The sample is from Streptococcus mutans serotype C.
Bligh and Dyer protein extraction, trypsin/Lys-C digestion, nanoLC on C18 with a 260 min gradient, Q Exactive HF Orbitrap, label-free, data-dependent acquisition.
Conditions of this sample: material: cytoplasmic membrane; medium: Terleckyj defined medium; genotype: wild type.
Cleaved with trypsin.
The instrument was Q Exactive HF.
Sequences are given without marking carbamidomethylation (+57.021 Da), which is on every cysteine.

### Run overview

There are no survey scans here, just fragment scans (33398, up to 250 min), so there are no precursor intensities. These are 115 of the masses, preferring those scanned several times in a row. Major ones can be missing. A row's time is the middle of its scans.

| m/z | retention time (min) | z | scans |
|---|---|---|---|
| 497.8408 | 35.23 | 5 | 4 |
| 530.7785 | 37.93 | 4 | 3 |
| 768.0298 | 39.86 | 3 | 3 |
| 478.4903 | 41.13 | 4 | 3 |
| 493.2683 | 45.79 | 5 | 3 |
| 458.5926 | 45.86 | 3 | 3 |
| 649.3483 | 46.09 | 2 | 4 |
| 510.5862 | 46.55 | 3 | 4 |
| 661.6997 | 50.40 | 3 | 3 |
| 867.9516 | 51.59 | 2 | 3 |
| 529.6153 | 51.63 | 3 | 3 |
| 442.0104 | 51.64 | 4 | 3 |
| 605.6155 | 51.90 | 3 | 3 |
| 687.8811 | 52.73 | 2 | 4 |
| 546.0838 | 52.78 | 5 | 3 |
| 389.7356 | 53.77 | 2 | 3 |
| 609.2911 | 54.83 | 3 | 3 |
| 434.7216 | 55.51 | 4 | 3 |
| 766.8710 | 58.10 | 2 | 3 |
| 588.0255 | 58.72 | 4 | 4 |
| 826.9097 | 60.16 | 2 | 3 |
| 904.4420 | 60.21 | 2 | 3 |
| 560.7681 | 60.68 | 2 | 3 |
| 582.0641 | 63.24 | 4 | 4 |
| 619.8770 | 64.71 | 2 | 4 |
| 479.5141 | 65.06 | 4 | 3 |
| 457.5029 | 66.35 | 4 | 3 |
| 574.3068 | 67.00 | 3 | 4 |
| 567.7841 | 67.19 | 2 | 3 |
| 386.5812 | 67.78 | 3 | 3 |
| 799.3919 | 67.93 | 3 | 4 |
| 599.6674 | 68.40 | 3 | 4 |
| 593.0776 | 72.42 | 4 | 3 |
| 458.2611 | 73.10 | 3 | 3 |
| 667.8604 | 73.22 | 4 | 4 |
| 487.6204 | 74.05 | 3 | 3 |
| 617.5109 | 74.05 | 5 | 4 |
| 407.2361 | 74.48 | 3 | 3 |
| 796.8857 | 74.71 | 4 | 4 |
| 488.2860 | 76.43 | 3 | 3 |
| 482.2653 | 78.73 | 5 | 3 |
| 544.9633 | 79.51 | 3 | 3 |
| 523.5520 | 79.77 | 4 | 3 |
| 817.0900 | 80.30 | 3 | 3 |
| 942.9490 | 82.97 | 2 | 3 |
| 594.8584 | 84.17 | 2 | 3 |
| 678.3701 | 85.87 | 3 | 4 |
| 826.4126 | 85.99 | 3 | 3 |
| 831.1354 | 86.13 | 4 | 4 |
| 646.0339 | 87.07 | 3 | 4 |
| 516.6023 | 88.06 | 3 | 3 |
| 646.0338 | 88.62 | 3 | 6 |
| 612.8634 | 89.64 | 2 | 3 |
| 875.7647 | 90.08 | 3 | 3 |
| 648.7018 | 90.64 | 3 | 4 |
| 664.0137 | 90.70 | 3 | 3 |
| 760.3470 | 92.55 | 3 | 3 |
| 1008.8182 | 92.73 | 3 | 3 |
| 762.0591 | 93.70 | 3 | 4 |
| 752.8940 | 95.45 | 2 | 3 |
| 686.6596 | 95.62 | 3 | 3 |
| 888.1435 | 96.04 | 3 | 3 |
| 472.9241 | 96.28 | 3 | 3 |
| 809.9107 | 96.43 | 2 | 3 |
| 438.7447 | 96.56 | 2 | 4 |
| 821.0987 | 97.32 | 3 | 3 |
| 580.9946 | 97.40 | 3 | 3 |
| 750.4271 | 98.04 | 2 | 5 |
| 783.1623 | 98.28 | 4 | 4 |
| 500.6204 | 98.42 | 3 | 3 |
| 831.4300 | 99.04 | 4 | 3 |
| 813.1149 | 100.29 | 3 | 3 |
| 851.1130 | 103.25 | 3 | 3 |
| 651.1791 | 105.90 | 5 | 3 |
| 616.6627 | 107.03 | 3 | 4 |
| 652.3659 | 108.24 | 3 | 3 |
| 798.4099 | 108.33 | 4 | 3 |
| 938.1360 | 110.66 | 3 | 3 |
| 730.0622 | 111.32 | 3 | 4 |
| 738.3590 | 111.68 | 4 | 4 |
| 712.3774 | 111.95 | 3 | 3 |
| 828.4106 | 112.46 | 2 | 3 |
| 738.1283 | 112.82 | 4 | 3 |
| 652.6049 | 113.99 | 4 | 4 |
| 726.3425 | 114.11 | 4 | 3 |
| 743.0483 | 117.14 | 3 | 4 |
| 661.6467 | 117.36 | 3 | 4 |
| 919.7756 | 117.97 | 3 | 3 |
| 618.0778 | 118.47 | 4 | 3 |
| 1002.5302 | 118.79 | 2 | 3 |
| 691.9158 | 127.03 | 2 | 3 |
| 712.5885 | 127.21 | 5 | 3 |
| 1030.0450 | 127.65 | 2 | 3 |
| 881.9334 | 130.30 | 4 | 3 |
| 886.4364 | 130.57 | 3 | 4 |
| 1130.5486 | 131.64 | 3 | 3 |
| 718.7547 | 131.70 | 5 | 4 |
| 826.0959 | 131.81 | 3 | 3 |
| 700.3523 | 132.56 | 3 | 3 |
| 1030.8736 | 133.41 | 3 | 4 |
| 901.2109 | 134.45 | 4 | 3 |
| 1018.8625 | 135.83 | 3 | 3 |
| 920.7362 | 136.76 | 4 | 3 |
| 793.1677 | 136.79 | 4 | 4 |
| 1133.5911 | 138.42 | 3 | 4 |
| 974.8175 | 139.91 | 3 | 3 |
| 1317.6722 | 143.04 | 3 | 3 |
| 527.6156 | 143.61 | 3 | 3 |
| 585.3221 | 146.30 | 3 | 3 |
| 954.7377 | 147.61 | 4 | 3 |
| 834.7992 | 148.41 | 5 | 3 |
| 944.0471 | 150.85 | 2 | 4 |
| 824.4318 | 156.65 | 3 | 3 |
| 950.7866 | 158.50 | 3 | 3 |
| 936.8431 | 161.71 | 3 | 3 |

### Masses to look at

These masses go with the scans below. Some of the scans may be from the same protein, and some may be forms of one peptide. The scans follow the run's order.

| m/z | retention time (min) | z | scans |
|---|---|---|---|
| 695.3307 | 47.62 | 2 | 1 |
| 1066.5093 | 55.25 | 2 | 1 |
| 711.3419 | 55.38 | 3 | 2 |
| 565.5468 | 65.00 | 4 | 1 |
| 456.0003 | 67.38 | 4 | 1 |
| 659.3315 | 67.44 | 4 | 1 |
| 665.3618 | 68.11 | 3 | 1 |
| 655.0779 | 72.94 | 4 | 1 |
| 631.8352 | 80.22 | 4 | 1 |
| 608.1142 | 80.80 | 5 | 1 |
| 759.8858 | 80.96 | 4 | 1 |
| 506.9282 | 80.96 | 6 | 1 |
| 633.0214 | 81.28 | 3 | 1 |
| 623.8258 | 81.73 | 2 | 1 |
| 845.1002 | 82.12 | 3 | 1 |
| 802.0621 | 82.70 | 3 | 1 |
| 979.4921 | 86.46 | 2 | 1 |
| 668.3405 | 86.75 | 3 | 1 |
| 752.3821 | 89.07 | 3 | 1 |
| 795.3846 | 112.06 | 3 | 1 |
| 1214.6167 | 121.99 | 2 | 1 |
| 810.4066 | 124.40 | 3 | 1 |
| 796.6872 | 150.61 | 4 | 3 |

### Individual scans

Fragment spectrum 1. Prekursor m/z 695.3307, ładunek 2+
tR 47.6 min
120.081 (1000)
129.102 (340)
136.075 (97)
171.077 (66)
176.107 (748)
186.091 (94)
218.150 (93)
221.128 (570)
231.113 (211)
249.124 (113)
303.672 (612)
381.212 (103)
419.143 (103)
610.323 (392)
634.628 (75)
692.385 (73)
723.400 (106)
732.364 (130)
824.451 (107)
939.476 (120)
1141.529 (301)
Assigned peaks:
  218.15 y2
  381.21 y3
  610.32 y5
  723.40 y6
  824.45 y7
  939.48 y8
  1141.53 y10
  249.12 b2
  129.10 y1-H2O
  231.11 b2-H2O
  221.13 a2
  419.14 int. TSDD
  120.08 immonium F
  136.08 immonium Y
ID: FTSDDTITQYAK
Match probability: 0.99
Protein: Alpha-1,4 glucan phosphorylase (IGS65_001035, A0AAX1K3M9)

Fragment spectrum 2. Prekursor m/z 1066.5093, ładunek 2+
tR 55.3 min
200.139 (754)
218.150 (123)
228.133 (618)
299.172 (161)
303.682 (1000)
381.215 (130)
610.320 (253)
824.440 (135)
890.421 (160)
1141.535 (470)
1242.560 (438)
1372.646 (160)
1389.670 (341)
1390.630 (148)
Relative to scan 1, this peptide measures about 742.36 Da heavier. Shared peaks include that scan's y2, y3, y5, y7 and y10.
Assigned peaks:
  218.15 y2
  381.22 y3
  610.32 y5
  824.44 y7
  1141.54 y10
  1389.67 y12
  228.13 b2
  299.17 b3
  890.42 b8
  1372.65 y12-NH3
  200.14 a2
ID: NIANSDKFTSDDTITQYAK
Match probability: 0.99
Protein: Alpha-1,4 glucan phosphorylase (IGS65_001035, A0AAX1K3M9)

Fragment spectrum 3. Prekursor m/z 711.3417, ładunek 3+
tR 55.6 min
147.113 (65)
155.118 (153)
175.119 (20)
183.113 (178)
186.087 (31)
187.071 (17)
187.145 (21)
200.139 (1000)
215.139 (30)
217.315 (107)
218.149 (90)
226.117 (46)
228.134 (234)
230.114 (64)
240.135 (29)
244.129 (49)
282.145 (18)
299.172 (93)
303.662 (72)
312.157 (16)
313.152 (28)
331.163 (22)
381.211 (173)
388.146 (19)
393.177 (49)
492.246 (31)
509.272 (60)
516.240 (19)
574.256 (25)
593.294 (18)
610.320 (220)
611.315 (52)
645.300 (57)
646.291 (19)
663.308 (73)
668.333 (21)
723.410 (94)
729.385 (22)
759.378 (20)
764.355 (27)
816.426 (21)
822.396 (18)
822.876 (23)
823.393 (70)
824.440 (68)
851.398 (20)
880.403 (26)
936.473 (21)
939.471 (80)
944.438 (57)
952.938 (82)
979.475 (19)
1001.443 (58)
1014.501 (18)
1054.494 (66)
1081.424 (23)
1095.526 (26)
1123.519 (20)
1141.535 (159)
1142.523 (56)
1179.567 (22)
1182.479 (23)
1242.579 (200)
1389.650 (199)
The same neutral mass as scan 2, in a different charge state and at about the same time. Shared peaks include scan 2's b2, b3, y2, y3, y5, y7, y10 and y12.
Assigned peaks:
  147.11 y1
  218.15 y2
  381.21 y3
  509.27 y4
  610.32 y5
  723.41 y6
  824.44 y7
  939.47 y8
  1054.49 y9
  1141.54 y10
  1242.58 y11
  1389.65 y12
  759.38 y13++
  952.94 y17++
  228.13 b2
  299.17 b3
  492.25 y4-NH3
  593.29 y5-NH3
  1123.52 y10-H2O
  851.40 y15-H2O++
  944.44 y17-NH3++
  282.15 b3-NH3
  200.14 a2
  186.09 int. AN
  187.15 int. TI-CO
  215.14 int. TI
  230.11 int. TQ
  244.13 int. DK
  313.15 int. SDK-H2O
  331.16 int. SDK
  388.15 int. ANSD
  393.18 int. TQY
ID: NIANSDKFTSDDTITQYAK
Match probability: 0.99
Protein: Alpha-1,4 glucan phosphorylase (IGS65_001035, A0AAX1K3M9)

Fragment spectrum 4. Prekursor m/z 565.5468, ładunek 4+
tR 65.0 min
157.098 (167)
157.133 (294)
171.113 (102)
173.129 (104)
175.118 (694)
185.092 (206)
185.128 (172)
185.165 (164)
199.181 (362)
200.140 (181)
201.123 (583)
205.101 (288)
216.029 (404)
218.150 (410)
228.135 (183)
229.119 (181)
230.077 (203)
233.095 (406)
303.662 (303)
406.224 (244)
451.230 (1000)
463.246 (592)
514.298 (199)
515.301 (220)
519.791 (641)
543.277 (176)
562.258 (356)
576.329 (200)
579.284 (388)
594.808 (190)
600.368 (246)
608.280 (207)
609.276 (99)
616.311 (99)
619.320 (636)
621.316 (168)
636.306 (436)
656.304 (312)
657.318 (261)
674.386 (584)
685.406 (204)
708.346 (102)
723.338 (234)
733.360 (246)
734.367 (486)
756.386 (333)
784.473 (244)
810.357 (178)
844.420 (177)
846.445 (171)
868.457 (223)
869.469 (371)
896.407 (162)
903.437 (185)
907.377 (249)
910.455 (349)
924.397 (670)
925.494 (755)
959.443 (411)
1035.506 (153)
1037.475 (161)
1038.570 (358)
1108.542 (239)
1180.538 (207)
Assigned peaks:
  218.15 y2
  674.39 y7
  406.22 y8++
  868.46 y9
  925.49 y10
  463.25 y10++
  1038.57 y11
  519.79 y11++
  576.33 y12++
  230.08 b2
  608.28 b5
  810.36 b7
  924.40 b8
  1037.48 b9
  200.14 y2-H2O
  201.12 y2-NH3
  907.38 b8-NH3
  896.41 a8
  228.14 int. IGG
ID: DNQIHMANLAIIGGHSVNGVAK
Match probability: 0.99
Protein: Alpha-1,4 glucan phosphorylase (IGS65_001035, A0AAX1K3M9)

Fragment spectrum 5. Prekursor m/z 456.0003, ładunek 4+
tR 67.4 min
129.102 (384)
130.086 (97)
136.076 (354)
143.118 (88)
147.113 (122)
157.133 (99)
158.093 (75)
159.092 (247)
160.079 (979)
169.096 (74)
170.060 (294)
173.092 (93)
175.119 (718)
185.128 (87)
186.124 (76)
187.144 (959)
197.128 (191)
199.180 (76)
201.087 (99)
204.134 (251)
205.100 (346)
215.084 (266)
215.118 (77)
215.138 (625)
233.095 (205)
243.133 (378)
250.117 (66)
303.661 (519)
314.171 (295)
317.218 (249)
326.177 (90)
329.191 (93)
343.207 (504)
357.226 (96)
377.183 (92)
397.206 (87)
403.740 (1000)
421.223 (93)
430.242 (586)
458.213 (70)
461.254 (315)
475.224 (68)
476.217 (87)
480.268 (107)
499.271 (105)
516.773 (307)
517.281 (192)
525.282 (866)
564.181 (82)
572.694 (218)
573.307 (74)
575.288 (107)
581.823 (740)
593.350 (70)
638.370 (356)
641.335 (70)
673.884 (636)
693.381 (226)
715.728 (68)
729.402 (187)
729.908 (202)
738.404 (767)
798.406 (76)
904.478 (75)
Assigned peaks:
  175.12 y1
  343.21 y3
  480.27 y4
  593.35 y5
  403.74 y7++
  461.25 y8++
  525.28 y9++
  581.82 y10++
  638.37 y11++
  673.88 y12++
  738.40 y13++
  233.10 b2
  475.22 b4
  158.09 y1-NH3
  326.18 y3-NH3
  904.48 y8-NH3
  516.77 y9-NH3++
  573.31 y10-NH3++
  729.40 y13-H2O++
  215.08 b2-H2O
  641.34 b6-H2O
  205.10 a2
  157.13 int. AL-CO
  169.10 int. PA
  173.09 int. EA-CO
  185.13 int. AL
  187.14 int. TL-CO
  197.13 int. TL-H2O
  201.09 int. EA
  215.14 int. TL
  243.13 int. LE
  314.17 int. LEA
  729.91 y13-H2O++ isotope
ID: MTLEALIQDGRIHPAR
Match probability: 0.99
Protein: Ribonuclease Y (rny, Q8DVK7)

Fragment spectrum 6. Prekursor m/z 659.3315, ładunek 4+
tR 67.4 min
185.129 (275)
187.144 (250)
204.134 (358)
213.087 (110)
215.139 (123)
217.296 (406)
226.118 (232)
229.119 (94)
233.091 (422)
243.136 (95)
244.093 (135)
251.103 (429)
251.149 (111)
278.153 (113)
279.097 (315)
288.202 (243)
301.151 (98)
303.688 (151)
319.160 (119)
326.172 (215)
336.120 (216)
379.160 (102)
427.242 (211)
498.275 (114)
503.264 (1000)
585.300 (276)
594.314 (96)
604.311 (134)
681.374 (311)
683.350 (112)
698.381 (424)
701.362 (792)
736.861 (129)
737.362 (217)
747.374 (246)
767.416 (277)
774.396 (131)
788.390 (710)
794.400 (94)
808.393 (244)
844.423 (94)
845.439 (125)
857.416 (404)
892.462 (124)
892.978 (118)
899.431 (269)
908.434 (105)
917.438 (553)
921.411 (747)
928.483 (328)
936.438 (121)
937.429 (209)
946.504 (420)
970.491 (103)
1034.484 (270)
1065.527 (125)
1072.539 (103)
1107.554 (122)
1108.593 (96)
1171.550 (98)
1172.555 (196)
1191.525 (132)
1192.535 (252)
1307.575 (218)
Assigned peaks:
  921.41 y8
  1034.48 y9
  1171.55 y10
  736.86 y13++
  185.13 b2
  857.42 y8-CH4SO
  970.49 y9-CH4SO
  1107.55 y10-CH4SO
  737.36 y13++ isotope
  1172.56 y10 isotope
ID: LAGDYVAEQTITTVHLPDDSM(+15.99)KGR at M+1
Match probability: 0.85
Protein: Ribonuclease Y (rny, Q8DVK7)

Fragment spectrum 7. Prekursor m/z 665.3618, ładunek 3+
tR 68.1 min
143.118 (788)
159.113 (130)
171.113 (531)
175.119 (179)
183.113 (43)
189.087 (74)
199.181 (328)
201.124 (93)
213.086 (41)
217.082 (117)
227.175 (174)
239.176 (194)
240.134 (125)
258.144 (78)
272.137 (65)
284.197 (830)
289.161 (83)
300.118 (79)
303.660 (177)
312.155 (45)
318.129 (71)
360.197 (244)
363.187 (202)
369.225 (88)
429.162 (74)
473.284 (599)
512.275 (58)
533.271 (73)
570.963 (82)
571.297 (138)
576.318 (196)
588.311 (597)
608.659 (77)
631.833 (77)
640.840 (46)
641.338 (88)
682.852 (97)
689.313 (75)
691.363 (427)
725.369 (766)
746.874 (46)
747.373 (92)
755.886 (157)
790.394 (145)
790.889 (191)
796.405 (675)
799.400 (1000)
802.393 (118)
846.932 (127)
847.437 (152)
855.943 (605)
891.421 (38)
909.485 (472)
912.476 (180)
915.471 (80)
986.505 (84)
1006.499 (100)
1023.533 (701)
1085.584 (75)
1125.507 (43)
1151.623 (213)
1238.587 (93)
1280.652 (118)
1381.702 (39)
Assigned peaks:
  175.12 y1
  289.16 y2
  360.20 y3
  473.28 y4
  588.31 y5
  725.37 y6
  363.19 y6++
  796.41 y7
  909.49 y8
  1023.53 y9
  512.28 y9++
  1151.62 y10
  576.32 y10++
  640.84 y11++
  691.36 y12++
  755.89 y13++
  799.40 y14++
  855.94 y15++
  570.96 y15+++
  912.48 y16++
  608.66 y16+++
  171.11 b2
  284.20 b3
  1085.58 b10
  272.14 y2-NH3
  1006.50 y9-NH3
  631.83 y11-H2O++
  682.85 y12-NH3++
  746.87 y13-H2O++
  747.37 y13-NH3++
  790.39 y14-H2O++
  790.89 y14-NH3++
  846.93 y15-H2O++
  143.12 a2
  183.11 int. LS-H2O
  189.09 int. SE-CO
  199.18 int. II-CO
  201.12 int. LS
  217.08 int. SE
  227.18 int. II
  240.13 int. EK-H2O
  258.14 int. EK
  300.12 int. SET-H2O
  318.13 int. SET
  571.30 y15+++ isotope
  847.44 y15-H2O++ isotope
ID: GIILSETEKNLAHDIANR
Match probability: 0.99
Protein: Ribonuclease Y (rny, Q8DVK7)

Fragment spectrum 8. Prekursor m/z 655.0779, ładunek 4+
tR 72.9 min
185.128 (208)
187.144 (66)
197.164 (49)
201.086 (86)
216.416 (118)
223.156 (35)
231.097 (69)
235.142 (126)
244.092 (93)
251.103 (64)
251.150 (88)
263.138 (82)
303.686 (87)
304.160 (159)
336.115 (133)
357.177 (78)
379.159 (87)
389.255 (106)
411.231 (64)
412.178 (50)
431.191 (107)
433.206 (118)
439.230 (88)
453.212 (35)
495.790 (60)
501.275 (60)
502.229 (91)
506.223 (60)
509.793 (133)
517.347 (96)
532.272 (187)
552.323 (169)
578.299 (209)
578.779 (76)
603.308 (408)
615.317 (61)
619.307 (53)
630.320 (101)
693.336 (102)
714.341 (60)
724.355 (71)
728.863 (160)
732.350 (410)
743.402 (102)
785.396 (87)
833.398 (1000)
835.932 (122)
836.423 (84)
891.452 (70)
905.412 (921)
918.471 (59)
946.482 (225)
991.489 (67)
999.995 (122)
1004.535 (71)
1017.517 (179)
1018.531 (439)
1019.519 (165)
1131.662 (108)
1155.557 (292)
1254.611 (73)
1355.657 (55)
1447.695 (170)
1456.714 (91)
Assigned peaks:
  578.30 y5
  693.34 y6
  905.41 y8
  453.21 y8++
  1155.56 y10
  1254.61 y11
  1355.66 y12
  1456.71 y13
  728.86 y13++
  785.40 y14++
  835.93 y15++
  1000.00 y18++
  185.13 b2
  357.18 b4
  619.31 b6
  891.45 y16-NH3++
  991.49 y18-NH3++
  502.23 b5-H2O
  244.09 int. AGD
  336.12 int. GDY
  439.23 int. TTVH
ID: LAGDYVAEQTITTVHLPDDSMKGR
Match probability: 0.99
Protein: Ribonuclease Y (rny, Q8DVK7)
Looks chimeric with: KFLKPGFEAITEAVEER [z=3] - y2 304.16, b3 389.26, y3 433.21, b4 517.35, y4 532.27, y5 603.31, y6 732.35, y7 833.40, y8 946.48, y9 1017.52, y13 1447.70

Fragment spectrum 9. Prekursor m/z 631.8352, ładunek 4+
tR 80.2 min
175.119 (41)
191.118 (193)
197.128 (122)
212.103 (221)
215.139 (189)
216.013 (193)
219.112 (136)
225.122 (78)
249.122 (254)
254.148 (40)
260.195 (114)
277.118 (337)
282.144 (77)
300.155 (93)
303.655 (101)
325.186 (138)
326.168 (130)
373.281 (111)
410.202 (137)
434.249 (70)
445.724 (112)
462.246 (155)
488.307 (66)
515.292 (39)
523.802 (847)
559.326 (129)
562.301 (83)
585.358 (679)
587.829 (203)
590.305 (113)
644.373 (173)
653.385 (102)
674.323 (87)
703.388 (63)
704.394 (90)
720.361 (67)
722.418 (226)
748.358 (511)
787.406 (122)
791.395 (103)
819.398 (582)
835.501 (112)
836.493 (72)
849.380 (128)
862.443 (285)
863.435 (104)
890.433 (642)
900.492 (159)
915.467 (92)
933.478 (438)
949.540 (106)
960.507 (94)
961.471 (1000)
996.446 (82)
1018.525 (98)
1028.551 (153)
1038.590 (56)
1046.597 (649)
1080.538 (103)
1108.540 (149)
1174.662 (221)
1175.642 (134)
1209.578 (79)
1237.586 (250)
Assigned peaks:
  260.20 y2
  373.28 y3
  488.31 y4
  585.36 y5
  722.42 y6
  835.50 y7
  949.54 y8
  1046.60 y9
  523.80 y9++
  559.33 y10++
  1174.66 y11
  587.83 y11++
  644.37 y12++
  562.30 b4
  748.36 b6
  819.40 b7
  410.20 b7++
  890.43 b8
  445.72 b8++
  961.47 b9
  1108.54 b10
  1237.59 b11
  515.29 y9-NH3++
  191.12 b3-H2O++
  720.36 a6
  862.44 a8
  933.48 a9
  1080.54 a10
  212.10 int. PN
  219.11 int. AF
  249.12 int. FE-CO
  277.12 int. FE
  282.14 int. EIG-H2O
  300.16 int. EIG
  325.19 int. PNL
  326.17 int. PDL
  462.25 int. PNLH
  674.32 int. PNLHPD
ID: IREYGEAAAFEIGAPNLHPDLIK
Match probability: 0.99
Protein: Ribonuclease Y (rny, Q8DVK7)

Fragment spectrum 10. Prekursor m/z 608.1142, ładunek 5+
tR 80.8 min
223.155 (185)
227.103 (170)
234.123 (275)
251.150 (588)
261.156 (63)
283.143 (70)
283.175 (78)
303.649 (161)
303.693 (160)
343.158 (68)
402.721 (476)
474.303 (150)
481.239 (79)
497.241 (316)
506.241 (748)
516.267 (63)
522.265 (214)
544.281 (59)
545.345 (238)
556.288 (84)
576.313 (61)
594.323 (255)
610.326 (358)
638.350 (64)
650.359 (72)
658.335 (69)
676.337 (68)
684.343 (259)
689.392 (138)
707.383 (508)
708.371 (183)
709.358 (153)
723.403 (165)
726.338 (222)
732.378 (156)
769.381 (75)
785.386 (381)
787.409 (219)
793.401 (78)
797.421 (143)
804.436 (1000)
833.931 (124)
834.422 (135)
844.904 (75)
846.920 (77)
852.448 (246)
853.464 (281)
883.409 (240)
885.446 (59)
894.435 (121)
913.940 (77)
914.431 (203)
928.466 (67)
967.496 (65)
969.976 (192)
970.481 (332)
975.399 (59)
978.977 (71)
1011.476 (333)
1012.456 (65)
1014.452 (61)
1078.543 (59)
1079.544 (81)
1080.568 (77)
Assigned peaks:
  261.16 y2
  522.27 y4
  650.36 y5
  707.38 y6
  804.44 y7
  402.72 y7++
  967.50 y8
  1080.57 y9
  251.15 b2
  481.24 b4
  594.32 b5
  846.92 b14++
  928.47 b15++
  978.98 b16++
  787.41 y7-NH3
  576.31 b5-H2O
  689.39 b6-H2O
  638.35 b11-H2O++
  969.98 b16-H2O++
  970.48 b16-NH3++
  223.16 a2
  283.18 int. PGK
ID: LHTELLKEDTLHDFYTLYPGKFNNK
Match probability: 0.99
Protein: Alpha-1,4 glucan phosphorylase (IGS65_001035, A0AAX1K3M9)

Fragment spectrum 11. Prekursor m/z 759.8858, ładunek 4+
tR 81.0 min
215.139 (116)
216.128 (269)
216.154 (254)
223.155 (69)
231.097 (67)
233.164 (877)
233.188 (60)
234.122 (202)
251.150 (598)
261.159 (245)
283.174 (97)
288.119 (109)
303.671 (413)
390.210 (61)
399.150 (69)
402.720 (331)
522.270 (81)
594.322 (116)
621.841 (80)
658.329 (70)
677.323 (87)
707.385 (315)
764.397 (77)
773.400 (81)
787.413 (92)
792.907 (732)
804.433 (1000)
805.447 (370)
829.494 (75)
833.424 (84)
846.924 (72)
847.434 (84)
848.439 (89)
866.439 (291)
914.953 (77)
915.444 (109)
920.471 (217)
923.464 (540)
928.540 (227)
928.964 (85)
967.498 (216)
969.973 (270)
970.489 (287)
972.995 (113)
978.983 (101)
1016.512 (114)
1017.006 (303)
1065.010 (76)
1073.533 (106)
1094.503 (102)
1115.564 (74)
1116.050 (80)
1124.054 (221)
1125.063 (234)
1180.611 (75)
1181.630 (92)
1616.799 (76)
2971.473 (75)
Same neutral mass as scan 10, at another charge and at about the same time. The peaks in common include scan 10's b14++, b16++, y2, y4, y6, y7, y7++ and y8.
Assigned peaks:
  261.16 y2
  522.27 y4
  707.39 y6
  804.43 y7
  402.72 y7++
  967.50 y8
  1181.63 y10
  928.96 y15++
  251.15 b2
  594.32 b5
  1180.61 b10
  773.40 b13++
  846.92 b14++
  978.98 b16++
  787.41 y7-NH3
  764.40 b13-H2O++
  969.97 b16-H2O++
  970.49 b16-NH3++
  223.16 a2
  283.17 int. PGK
  390.21 int. KFN
  658.33 int. PGKFNN
  847.43 b14++ isotope
ID: LHTELLKEDTLHDFYTLYPGKFNNK
Match probability: 0.90
Protein: Alpha-1,4 glucan phosphorylase (IGS65_001035, A0AAX1K3M9)

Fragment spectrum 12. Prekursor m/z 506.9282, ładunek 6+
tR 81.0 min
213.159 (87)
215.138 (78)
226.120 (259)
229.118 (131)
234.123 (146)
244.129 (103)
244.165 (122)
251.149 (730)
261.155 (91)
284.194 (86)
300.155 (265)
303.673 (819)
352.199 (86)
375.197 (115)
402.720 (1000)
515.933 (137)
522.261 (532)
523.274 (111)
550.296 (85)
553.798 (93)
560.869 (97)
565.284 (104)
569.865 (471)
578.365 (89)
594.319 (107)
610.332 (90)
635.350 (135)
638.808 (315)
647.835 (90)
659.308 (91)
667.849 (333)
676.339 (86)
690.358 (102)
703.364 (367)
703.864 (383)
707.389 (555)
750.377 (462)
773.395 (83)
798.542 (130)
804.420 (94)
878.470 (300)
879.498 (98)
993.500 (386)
Same neutral mass as scan 10, in a different charge state and at about the same time. Shared peaks include scan 10's b2, b5, y2, y4, y6 and y7++.
Assigned peaks:
  261.16 y2
  375.20 y3
  522.26 y4
  707.39 y6
  402.72 y7++
  251.15 b2
  352.20 b3
  594.32 b5
  773.40 b13++
  515.93 b13+++
  244.13 y2-NH3
  690.36 y6-NH3
ID: LHTELLKEDTLHDFYTLYPGKFNNK
Match probability: 0.90
Protein: Alpha-1,4 glucan phosphorylase (IGS65_001035, A0AAX1K3M9)

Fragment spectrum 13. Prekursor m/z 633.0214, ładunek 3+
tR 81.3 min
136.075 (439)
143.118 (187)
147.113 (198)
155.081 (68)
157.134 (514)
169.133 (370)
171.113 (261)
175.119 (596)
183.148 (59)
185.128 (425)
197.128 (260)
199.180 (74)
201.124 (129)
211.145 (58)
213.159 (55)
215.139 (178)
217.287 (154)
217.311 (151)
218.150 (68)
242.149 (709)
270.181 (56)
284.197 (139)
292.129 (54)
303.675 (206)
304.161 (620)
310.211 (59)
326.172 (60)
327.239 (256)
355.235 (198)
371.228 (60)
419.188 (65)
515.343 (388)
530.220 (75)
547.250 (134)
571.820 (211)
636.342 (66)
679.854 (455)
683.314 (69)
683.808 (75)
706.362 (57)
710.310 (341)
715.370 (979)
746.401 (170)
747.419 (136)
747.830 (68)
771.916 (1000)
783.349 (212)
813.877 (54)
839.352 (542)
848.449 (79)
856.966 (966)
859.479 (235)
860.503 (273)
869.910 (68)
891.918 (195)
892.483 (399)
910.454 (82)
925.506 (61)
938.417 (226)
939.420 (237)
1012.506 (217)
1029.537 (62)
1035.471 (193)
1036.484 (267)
Assigned peaks:
  175.12 y1
  515.34 y4
  1029.54 y9
  571.82 y10++
  636.34 y11++
  679.85 y12++
  715.37 y13++
  771.92 y14++
  856.97 y16++
  892.48 y17++
  185.13 b2
  242.15 b3
  355.24 b4
  1012.51 y9-NH3
  706.36 y13-H2O++
  848.45 y16-NH3++
  157.13 a2
  327.24 a4
  143.12 int. GL-CO
  171.11 int. GL
  284.20 int. GLL
ID: LAGLLASELGENVDLARR
Match probability: 0.99
Protein: Ribonuclease Y (rny, Q8DVK7)
Looks chimeric with: IKELFDLPVEYQDER [z=3] - y2 304.16, b3 371.23, y3 419.19, y4 547.25, y5 710.31, y6 839.35, y7 938.42, y8 1035.47

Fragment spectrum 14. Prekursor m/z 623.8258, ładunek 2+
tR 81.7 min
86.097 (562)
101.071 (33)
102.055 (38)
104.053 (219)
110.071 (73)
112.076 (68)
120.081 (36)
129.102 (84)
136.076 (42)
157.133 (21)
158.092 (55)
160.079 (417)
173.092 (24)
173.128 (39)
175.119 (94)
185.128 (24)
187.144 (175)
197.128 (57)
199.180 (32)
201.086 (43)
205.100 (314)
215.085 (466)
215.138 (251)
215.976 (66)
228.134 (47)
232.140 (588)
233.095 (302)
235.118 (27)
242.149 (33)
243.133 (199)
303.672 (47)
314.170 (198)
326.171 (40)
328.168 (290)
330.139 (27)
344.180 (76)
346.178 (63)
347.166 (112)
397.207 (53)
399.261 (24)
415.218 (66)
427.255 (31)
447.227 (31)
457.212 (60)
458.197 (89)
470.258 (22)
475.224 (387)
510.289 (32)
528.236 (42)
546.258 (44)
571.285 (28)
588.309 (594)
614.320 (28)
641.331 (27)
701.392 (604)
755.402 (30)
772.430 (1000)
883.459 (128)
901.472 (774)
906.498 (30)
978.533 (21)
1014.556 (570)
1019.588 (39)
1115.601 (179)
Compared with scan 5, the neutral mass is about 574.34 Da lighter. Shared peaks include that scan's b2, b4 and y1.
Assigned peaks:
  175.12 y1
  232.14 y2
  347.17 y3
  588.31 y5
  701.39 y6
  901.47 y8
  1014.56 y9
  1115.60 y10
  233.10 b2
  346.18 b3
  475.22 b4
  546.26 b5
  772.43 b7
  158.09 y1-NH3
  330.14 y3-NH3
  458.20 y4-NH3
  571.29 y5-NH3
  755.40 y7-NH3
  215.09 b2-H2O
  328.17 b3-H2O
  457.21 b4-H2O
  641.33 b6-H2O
  883.46 b8-NH3
  205.10 a2
  447.23 a4
  157.13 int. AL-CO
  173.09 int. EA-CO
  185.13 int. AL
  187.14 int. TL-CO
  197.13 int. TL-H2O
  201.09 int. EA
  215.14 int. TL
  242.15 int. IQ
  243.13 int. LE
  314.17 int. LEA
  326.17 int. TLE-H2O
  344.18 int. TLE
  415.22 int. TLEA
  427.26 int. LEAL
  470.26 int. LIQD
  86.10 immonium L/I
  101.07 immonium Q
  102.06 immonium E
  104.05 immonium M
ID: MTLEALIQDGR
Match probability: 0.99
Protein: Ribonuclease Y (rny, Q8DVK7)

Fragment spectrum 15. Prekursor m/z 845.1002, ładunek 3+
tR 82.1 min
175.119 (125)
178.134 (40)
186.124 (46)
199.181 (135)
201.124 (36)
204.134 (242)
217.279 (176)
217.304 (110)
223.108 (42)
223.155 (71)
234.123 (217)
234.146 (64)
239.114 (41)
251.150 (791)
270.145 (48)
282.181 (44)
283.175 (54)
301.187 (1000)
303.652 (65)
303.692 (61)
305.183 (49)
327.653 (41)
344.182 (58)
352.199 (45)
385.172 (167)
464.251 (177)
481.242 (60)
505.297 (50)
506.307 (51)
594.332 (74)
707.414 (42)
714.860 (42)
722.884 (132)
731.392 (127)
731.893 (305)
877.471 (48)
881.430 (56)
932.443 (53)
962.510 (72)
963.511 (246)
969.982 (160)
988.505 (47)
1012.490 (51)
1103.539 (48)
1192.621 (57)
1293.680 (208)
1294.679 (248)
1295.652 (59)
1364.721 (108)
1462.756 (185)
Against scan 11, the neutral mass is about 503.24 Da lighter. The peaks in common include scan 11's b2 and b5. Moved by the same mass: that scan's y8 to 464.25 (y4 here).
Assigned peaks:
  204.13 y2
  301.19 y3
  464.25 y4
  988.51 y8
  1103.54 y9
  251.15 b2
  352.20 b3
  481.24 b4
  594.33 b5
  707.41 b6
  1293.68 b11
  186.12 y2-H2O
  283.18 y3-H2O
  969.98 b16-H2O++
  223.16 a2
  239.11 int. HT
  344.18 int. TEL
  1294.68 b11 isotope
ID: LHTELLKEDTLHDFYTLYPGK
Match probability: 0.99
Protein: Alpha-1,4 glucan phosphorylase (IGS65_001035, A0AAX1K3M9)

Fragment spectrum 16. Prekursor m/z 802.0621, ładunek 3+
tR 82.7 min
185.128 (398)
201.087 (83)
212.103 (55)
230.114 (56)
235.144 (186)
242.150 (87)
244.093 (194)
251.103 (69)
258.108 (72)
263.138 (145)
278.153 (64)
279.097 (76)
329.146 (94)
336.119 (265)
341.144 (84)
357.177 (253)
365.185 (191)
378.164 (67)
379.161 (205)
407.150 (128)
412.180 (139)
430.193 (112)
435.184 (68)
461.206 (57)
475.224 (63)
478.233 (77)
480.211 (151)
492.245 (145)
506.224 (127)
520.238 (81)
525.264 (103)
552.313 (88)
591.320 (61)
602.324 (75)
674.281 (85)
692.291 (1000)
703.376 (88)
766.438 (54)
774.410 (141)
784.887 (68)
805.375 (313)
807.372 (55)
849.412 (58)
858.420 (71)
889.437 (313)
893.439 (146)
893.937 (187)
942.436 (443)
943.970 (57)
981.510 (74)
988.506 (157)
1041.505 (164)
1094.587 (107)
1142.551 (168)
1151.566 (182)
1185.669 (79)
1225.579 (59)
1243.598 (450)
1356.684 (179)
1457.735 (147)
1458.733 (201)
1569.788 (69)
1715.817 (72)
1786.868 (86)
Compared with scan 8, this peptide measures about 213.12 Da lighter. Recurring here: that scan's b2 and b4. Moved by the same mass: that scan's y5 to 365.19 (y3 here), y6 to 480.21 (y4 here), y8 to 692.29 (y6 here), y10 to 942.44 (y8 here), y11 to 1041.51 (y9 here).
Assigned peaks:
  278.15 y2
  365.19 y3
  480.21 y4
  692.29 y6
  805.38 y7
  942.44 y8
  1041.51 y9
  1142.55 y10
  1243.60 y11
  1356.68 y12
  1457.74 y13
  893.44 y16++
  185.13 b2
  242.15 b3
  357.18 b4
  520.24 b5
  674.28 y6-H2O
  1225.58 y11-H2O
  784.89 y14-NH3++
  849.41 y15-NH3++
  492.25 a5
  201.09 int. AE
  212.10 int. QT-H2O
  230.11 int. QT
  235.14 int. YV-CO
  244.09 int. AGD
  251.10 int. DY-CO
  258.11 int. EQ
  263.14 int. YV
  279.10 int. DY
  329.15 int. AEQ
  336.12 int. GDY
  378.16 int. DYV
  430.19 int. AEQT
  435.18 int. GDYV
  893.94 y16++ isotope
  1458.73 y13 isotope
ID: LAGDYVAEQTITTVHLPDDSMK
Match probability: 0.99
Protein: Ribonuclease Y (rny, Q8DVK7)

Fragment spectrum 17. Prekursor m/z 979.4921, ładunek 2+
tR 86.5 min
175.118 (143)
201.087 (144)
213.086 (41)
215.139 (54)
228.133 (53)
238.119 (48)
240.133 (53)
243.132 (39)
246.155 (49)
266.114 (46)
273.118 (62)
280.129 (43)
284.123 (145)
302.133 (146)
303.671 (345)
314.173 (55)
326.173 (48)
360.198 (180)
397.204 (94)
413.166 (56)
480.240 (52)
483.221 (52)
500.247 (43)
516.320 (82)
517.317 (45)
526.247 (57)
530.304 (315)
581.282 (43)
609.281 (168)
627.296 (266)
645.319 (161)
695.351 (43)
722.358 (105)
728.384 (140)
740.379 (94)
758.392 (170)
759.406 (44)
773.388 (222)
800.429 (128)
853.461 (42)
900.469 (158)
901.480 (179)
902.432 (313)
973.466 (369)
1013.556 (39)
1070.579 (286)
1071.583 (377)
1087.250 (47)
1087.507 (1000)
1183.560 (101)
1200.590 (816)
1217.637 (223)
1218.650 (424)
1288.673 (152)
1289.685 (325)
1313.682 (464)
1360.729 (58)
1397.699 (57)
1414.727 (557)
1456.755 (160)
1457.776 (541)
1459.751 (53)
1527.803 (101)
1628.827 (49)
Assigned peaks:
  175.12 y1
  246.16 y2
  360.20 y3
  530.30 y5
  773.39 y7
  902.43 y8
  973.47 y9
  1087.51 y10
  1200.59 y11
  1414.73 y13
  1527.80 y14
  302.13 b3
  758.39 b7
  1183.56 y11-NH3
  1397.70 y13-NH3
  213.09 b2-H2O
  284.12 b3-H2O
  413.17 b4-H2O
  526.25 b5-H2O
  627.30 b6-H2O
  740.38 b7-H2O
  853.46 b8-H2O
  201.09 int. AE
  215.14 int. LT
  228.13 int. LN
  243.13 int. EL
ID: ETAELTLLNAEQDAVNAR
Match probability: 0.99
Protein: Ribonuclease Y (rny, Q8DVK7)

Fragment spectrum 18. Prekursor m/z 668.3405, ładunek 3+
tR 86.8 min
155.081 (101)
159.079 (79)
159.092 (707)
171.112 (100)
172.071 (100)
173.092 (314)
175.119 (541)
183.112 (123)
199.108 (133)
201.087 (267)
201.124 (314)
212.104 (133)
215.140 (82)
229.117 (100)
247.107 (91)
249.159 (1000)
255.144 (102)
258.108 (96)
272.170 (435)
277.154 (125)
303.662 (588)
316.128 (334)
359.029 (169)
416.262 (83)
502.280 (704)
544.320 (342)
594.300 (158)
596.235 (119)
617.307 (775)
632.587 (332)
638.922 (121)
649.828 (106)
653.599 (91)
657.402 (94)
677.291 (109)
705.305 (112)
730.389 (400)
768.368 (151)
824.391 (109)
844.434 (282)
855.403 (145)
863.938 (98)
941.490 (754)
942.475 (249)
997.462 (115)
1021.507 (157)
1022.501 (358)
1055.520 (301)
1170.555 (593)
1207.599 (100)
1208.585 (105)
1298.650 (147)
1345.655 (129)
Assigned peaks:
  175.12 y1
  272.17 y2
  502.28 y4
  617.31 y5
  730.39 y6
  844.43 y7
  941.49 y8
  1055.52 y9
  1170.56 y10
  1298.65 y11
  649.83 y11++
  863.94 y14++
  277.15 b2
  255.14 y2-NH3
  249.16 a2
  201.12 int. LD-CO
  212.10 int. NP
  229.12 int. LD
  316.13 int. WE
  159.09 immonium W
ID: LYWELKDNPNLDMVPR
Match probability: 0.99
Protein: Alpha-1,4 glucan phosphorylase (IGS65_001035, A0AAX1K3M9)

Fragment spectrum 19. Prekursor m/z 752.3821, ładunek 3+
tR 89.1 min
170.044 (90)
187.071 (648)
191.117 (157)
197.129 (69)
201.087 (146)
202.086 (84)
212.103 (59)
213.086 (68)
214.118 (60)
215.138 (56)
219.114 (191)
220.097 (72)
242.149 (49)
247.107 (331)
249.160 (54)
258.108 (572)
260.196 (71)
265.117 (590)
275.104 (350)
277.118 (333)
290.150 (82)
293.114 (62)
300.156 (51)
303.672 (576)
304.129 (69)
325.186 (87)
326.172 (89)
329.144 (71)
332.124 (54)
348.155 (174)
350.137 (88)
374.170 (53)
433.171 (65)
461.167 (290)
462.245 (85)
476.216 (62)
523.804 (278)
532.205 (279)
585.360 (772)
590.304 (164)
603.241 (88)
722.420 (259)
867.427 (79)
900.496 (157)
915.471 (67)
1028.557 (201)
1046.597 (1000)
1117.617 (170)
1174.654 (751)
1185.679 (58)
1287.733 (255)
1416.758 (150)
Against scan 9, this peptide measures about 269.19 Da lighter. The peaks in common include scan 9's y2, y5, y6, y9, y9++ and y11. Moved by the same mass: that scan's b4 to 293.11 (b2 here).
Assigned peaks:
  260.20 y2
  585.36 y5
  722.42 y6
  1046.60 y9
  523.80 y9++
  1117.62 y10
  1174.65 y11
  1287.73 y12
  1416.76 y13
  293.11 b2
  350.14 b3
  275.10 b2-H2O
  332.12 b3-H2O
  461.17 b4-H2O
  532.21 b5-H2O
  603.24 b6-H2O
  265.12 a2
  187.07 int. GE
  191.12 int. AF-CO
  201.09 int. EA
  212.10 int. PN
  213.09 int. PD
  214.12 int. AAA
  219.11 int. AF
  242.15 int. IGA
  258.11 int. GEA
  277.12 int. FE
  290.15 int. AAF
  300.16 int. EIG
  325.19 int. PNL
  326.17 int. PDL
  329.14 int. GEAA
  348.16 int. AFE
  462.25 int. PNLH
ID: EYGEAAAFEIGAPNLHPDLIK
Match probability: 0.99
Protein: Ribonuclease Y (rny, Q8DVK7)

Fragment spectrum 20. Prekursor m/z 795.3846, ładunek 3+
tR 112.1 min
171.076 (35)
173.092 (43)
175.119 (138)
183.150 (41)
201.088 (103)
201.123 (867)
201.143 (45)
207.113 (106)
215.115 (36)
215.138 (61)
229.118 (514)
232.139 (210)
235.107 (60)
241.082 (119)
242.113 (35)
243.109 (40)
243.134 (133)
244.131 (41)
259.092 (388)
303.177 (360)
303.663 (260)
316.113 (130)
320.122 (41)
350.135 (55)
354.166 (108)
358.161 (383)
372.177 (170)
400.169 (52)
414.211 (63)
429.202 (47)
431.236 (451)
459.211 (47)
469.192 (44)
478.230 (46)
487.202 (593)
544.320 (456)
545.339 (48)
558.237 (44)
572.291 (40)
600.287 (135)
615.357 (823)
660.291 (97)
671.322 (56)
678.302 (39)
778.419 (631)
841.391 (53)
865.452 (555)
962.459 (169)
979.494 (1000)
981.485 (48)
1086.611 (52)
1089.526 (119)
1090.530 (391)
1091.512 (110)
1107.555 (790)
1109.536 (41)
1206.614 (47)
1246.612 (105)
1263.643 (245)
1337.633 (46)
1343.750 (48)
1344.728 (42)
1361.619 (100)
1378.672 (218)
Assigned peaks:
  175.12 y1
  232.14 y2
  303.18 y3
  431.24 y4
  544.32 y5
  615.36 y6
  778.42 y7
  865.45 y8
  979.49 y9
  1107.56 y10
  1206.61 y11
  1263.64 y12
  1378.67 y13
  229.12 b2
  358.16 b3
  487.20 b4
  600.29 b5
  671.32 b6
  215.12 y2-NH3
  414.21 y4-NH3
  1090.53 y10-NH3
  1246.61 y12-NH3
  469.19 b4-H2O
  841.39 b8-H2O
  201.12 a2
  459.21 a4
  572.29 a5
  173.09 int. AT
  207.11 int. SF-CO
  215.14 int. LE-CO
  235.11 int. SF
  241.08 int. EE-H2O
  243.11 int. QN
  243.13 int. LE
  259.09 int. EE
  320.12 int. FDG
  350.14 int. SFD
  354.17 int. LEE-H2O
  372.18 int. LEE
ID: DLEEIATSFDGVQNSYALQAGR
Match probability: 0.99
Protein: Ribonuclease Y (rny, Q8DVK7)

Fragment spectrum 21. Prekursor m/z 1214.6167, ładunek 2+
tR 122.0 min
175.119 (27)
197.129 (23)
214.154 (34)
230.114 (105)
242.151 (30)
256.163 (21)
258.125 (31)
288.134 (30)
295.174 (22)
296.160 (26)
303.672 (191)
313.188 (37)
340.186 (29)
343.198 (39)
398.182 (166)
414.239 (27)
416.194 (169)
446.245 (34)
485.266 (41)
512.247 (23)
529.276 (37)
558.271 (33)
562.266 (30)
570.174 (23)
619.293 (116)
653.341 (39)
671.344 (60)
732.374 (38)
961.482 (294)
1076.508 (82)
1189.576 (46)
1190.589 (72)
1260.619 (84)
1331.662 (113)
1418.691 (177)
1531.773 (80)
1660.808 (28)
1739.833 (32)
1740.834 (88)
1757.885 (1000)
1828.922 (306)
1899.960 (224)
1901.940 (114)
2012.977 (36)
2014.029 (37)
Assigned peaks:
  175.12 y1
  562.27 y4
  619.29 y5
  732.37 y6
  961.48 y8
  1076.51 y9
  1189.58 y10
  1260.62 y11
  1331.66 y12
  1418.69 y13
  1531.77 y14
  1660.81 y15
  1757.89 y16
  1828.92 y17
  1899.96 y18
  288.13 b2
  416.19 b3
  529.28 b4
  671.34 b6
  1740.83 y16-NH3
  398.18 b3-H2O
  512.25 b4-NH3
  653.34 b6-H2O
  214.15 int. QI-CO
  230.11 int. TQ
  242.15 int. QI
  256.16 int. IAA
  313.19 int. QIA
  340.19 int. PEL
  343.20 int. TQI
ID: WTQIAAPELSAALDQTIGNSWR
Match probability: 0.99
Protein: Alpha-1,4 glucan phosphorylase (IGS65_001035, A0AAX1K3M9)

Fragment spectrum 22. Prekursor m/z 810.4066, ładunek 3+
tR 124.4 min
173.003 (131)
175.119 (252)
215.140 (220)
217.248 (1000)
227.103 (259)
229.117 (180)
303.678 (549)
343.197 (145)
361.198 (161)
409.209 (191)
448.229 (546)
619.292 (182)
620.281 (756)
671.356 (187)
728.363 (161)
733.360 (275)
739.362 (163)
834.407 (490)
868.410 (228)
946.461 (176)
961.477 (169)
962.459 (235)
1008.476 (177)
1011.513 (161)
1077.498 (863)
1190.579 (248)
Compared with scan 21, this peptide measures about 0.98 Da heavier. Shared peaks include that scan's b6 and y1. Shifted by that mass: that scan's y5 to 620.28, y6 to 733.36, y8 to 962.46, y9 to 1077.50, y10 to 1190.58.
Assigned peaks:
  175.12 y1
  361.20 y2
  448.23 y3
  620.28 y5
  733.36 y6
  834.41 y7
  962.46 y8
  1077.50 y9
  1190.58 y10
  671.36 b6
  215.14 int. TI
  227.10 int. PE
  229.12 int. LD
  343.20 int. TQI
ID: WTQIAAPELSAALDQTIGN(+0.98)SWR
Match probability: 0.90
Protein: Alpha-1,4 glucan phosphorylase (IGS65_001035, A0AAX1K3M9)

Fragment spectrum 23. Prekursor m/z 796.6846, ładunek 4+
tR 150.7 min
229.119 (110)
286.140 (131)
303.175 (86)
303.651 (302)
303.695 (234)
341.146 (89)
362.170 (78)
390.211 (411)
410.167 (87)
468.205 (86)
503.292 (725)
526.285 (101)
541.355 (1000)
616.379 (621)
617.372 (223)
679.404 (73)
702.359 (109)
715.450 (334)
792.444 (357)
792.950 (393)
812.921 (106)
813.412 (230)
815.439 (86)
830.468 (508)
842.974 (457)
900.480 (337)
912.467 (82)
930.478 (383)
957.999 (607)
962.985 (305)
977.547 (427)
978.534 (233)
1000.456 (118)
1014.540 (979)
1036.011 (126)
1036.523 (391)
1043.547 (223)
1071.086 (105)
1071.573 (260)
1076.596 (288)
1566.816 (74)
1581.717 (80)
Assigned peaks:
  541.36 y4
  679.40 y12++
  792.44 y14++
  842.97 y15++
  900.48 y16++
  958.00 y17++
  1014.54 y18++
  1071.09 y19++
  702.36 b7
  815.44 b8
  930.48 b9
  1043.55 b10
  526.29 b5-H2O
  912.47 b9-H2O
  229.12 int. ID
  286.14 int. GID
  792.95 y14++ isotope
ID: TLESLTGIDIIIDDTPEVVVLSGFDPIRR
Match probability: 0.90
Protein: Ribonuclease Y (rny, Q8DVK7)

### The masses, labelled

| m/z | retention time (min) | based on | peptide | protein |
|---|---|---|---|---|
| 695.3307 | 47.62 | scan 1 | FTSDDTITQYAK | Alpha-1,4 glucan phosphorylase (A0AAX1K3M9) |
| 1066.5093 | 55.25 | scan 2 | NIANSDKFTSDDTITQYAK | Alpha-1,4 glucan phosphorylase (A0AAX1K3M9) |
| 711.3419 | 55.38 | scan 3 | NIANSDKFTSDDTITQYAK | Alpha-1,4 glucan phosphorylase (A0AAX1K3M9) |
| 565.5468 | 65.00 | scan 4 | DNQIHMANLAIIGGHSVNGVAK | Alpha-1,4 glucan phosphorylase (A0AAX1K3M9) |
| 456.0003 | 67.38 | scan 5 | MTLEALIQDGRIHPAR | rny |
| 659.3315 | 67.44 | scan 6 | LAGDYVAEQTITTVHLPDDSM(+15.99)KGR at M+1 | rny |
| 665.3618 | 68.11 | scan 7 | GIILSETEKNLAHDIANR | rny |
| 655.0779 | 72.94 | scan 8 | LAGDYVAEQTITTVHLPDDSMKGR | rny |
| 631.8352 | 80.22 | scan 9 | IREYGEAAAFEIGAPNLHPDLIK | rny |
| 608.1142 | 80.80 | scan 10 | LHTELLKEDTLHDFYTLYPGKFNNK | Alpha-1,4 glucan phosphorylase (A0AAX1K3M9) |
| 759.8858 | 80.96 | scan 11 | LHTELLKEDTLHDFYTLYPGKFNNK | Alpha-1,4 glucan phosphorylase (A0AAX1K3M9) |
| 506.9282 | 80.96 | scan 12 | LHTELLKEDTLHDFYTLYPGKFNNK | Alpha-1,4 glucan phosphorylase (A0AAX1K3M9) |
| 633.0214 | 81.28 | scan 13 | LAGLLASELGENVDLARR | rny |
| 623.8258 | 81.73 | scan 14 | MTLEALIQDGR | rny |
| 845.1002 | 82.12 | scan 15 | LHTELLKEDTLHDFYTLYPGK | Alpha-1,4 glucan phosphorylase (A0AAX1K3M9) |
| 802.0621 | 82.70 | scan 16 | LAGDYVAEQTITTVHLPDDSMK | rny |
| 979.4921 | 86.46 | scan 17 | ETAELTLLNAEQDAVNAR | rny |
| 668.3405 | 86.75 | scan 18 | LYWELKDNPNLDMVPR | Alpha-1,4 glucan phosphorylase (A0AAX1K3M9) |
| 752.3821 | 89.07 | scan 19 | EYGEAAAFEIGAPNLHPDLIK | rny |
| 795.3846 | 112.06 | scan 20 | DLEEIATSFDGVQNSYALQAGR | rny |
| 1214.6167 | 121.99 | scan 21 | WTQIAAPELSAALDQTIGNSWR | Alpha-1,4 glucan phosphorylase (A0AAX1K3M9) |
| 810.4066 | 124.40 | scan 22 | WTQIAAPELSAALDQTIGN(+0.98)SWR | Alpha-1,4 glucan phosphorylase (A0AAX1K3M9) |
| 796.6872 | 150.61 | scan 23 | TLESLTGIDIIIDDTPEVVVLSGFDPIRR | rny |

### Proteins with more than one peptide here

- Scans 1, 2, 3, 4, 10, 11, 12, 15, 18, 21 and 22: 7 peptides of Alpha-1,4 glucan phosphorylase (IGS65_001035, A0AAX1K3M9). These scans cover residues 404-450, 459-480, 554-569 and 773-791 of its 798 residues.
- Scans 5, 6, 7, 8, 9, 13, 14, 16, 17, 19, 20 and 23: 11 peptides of Ribonuclease Y (rny, Q8DVK7). These scans cover residues 31-48, 172-189, 216-239, 250-278, 283-298, 314-336, 361-378 and 462-483 of its 535 residues.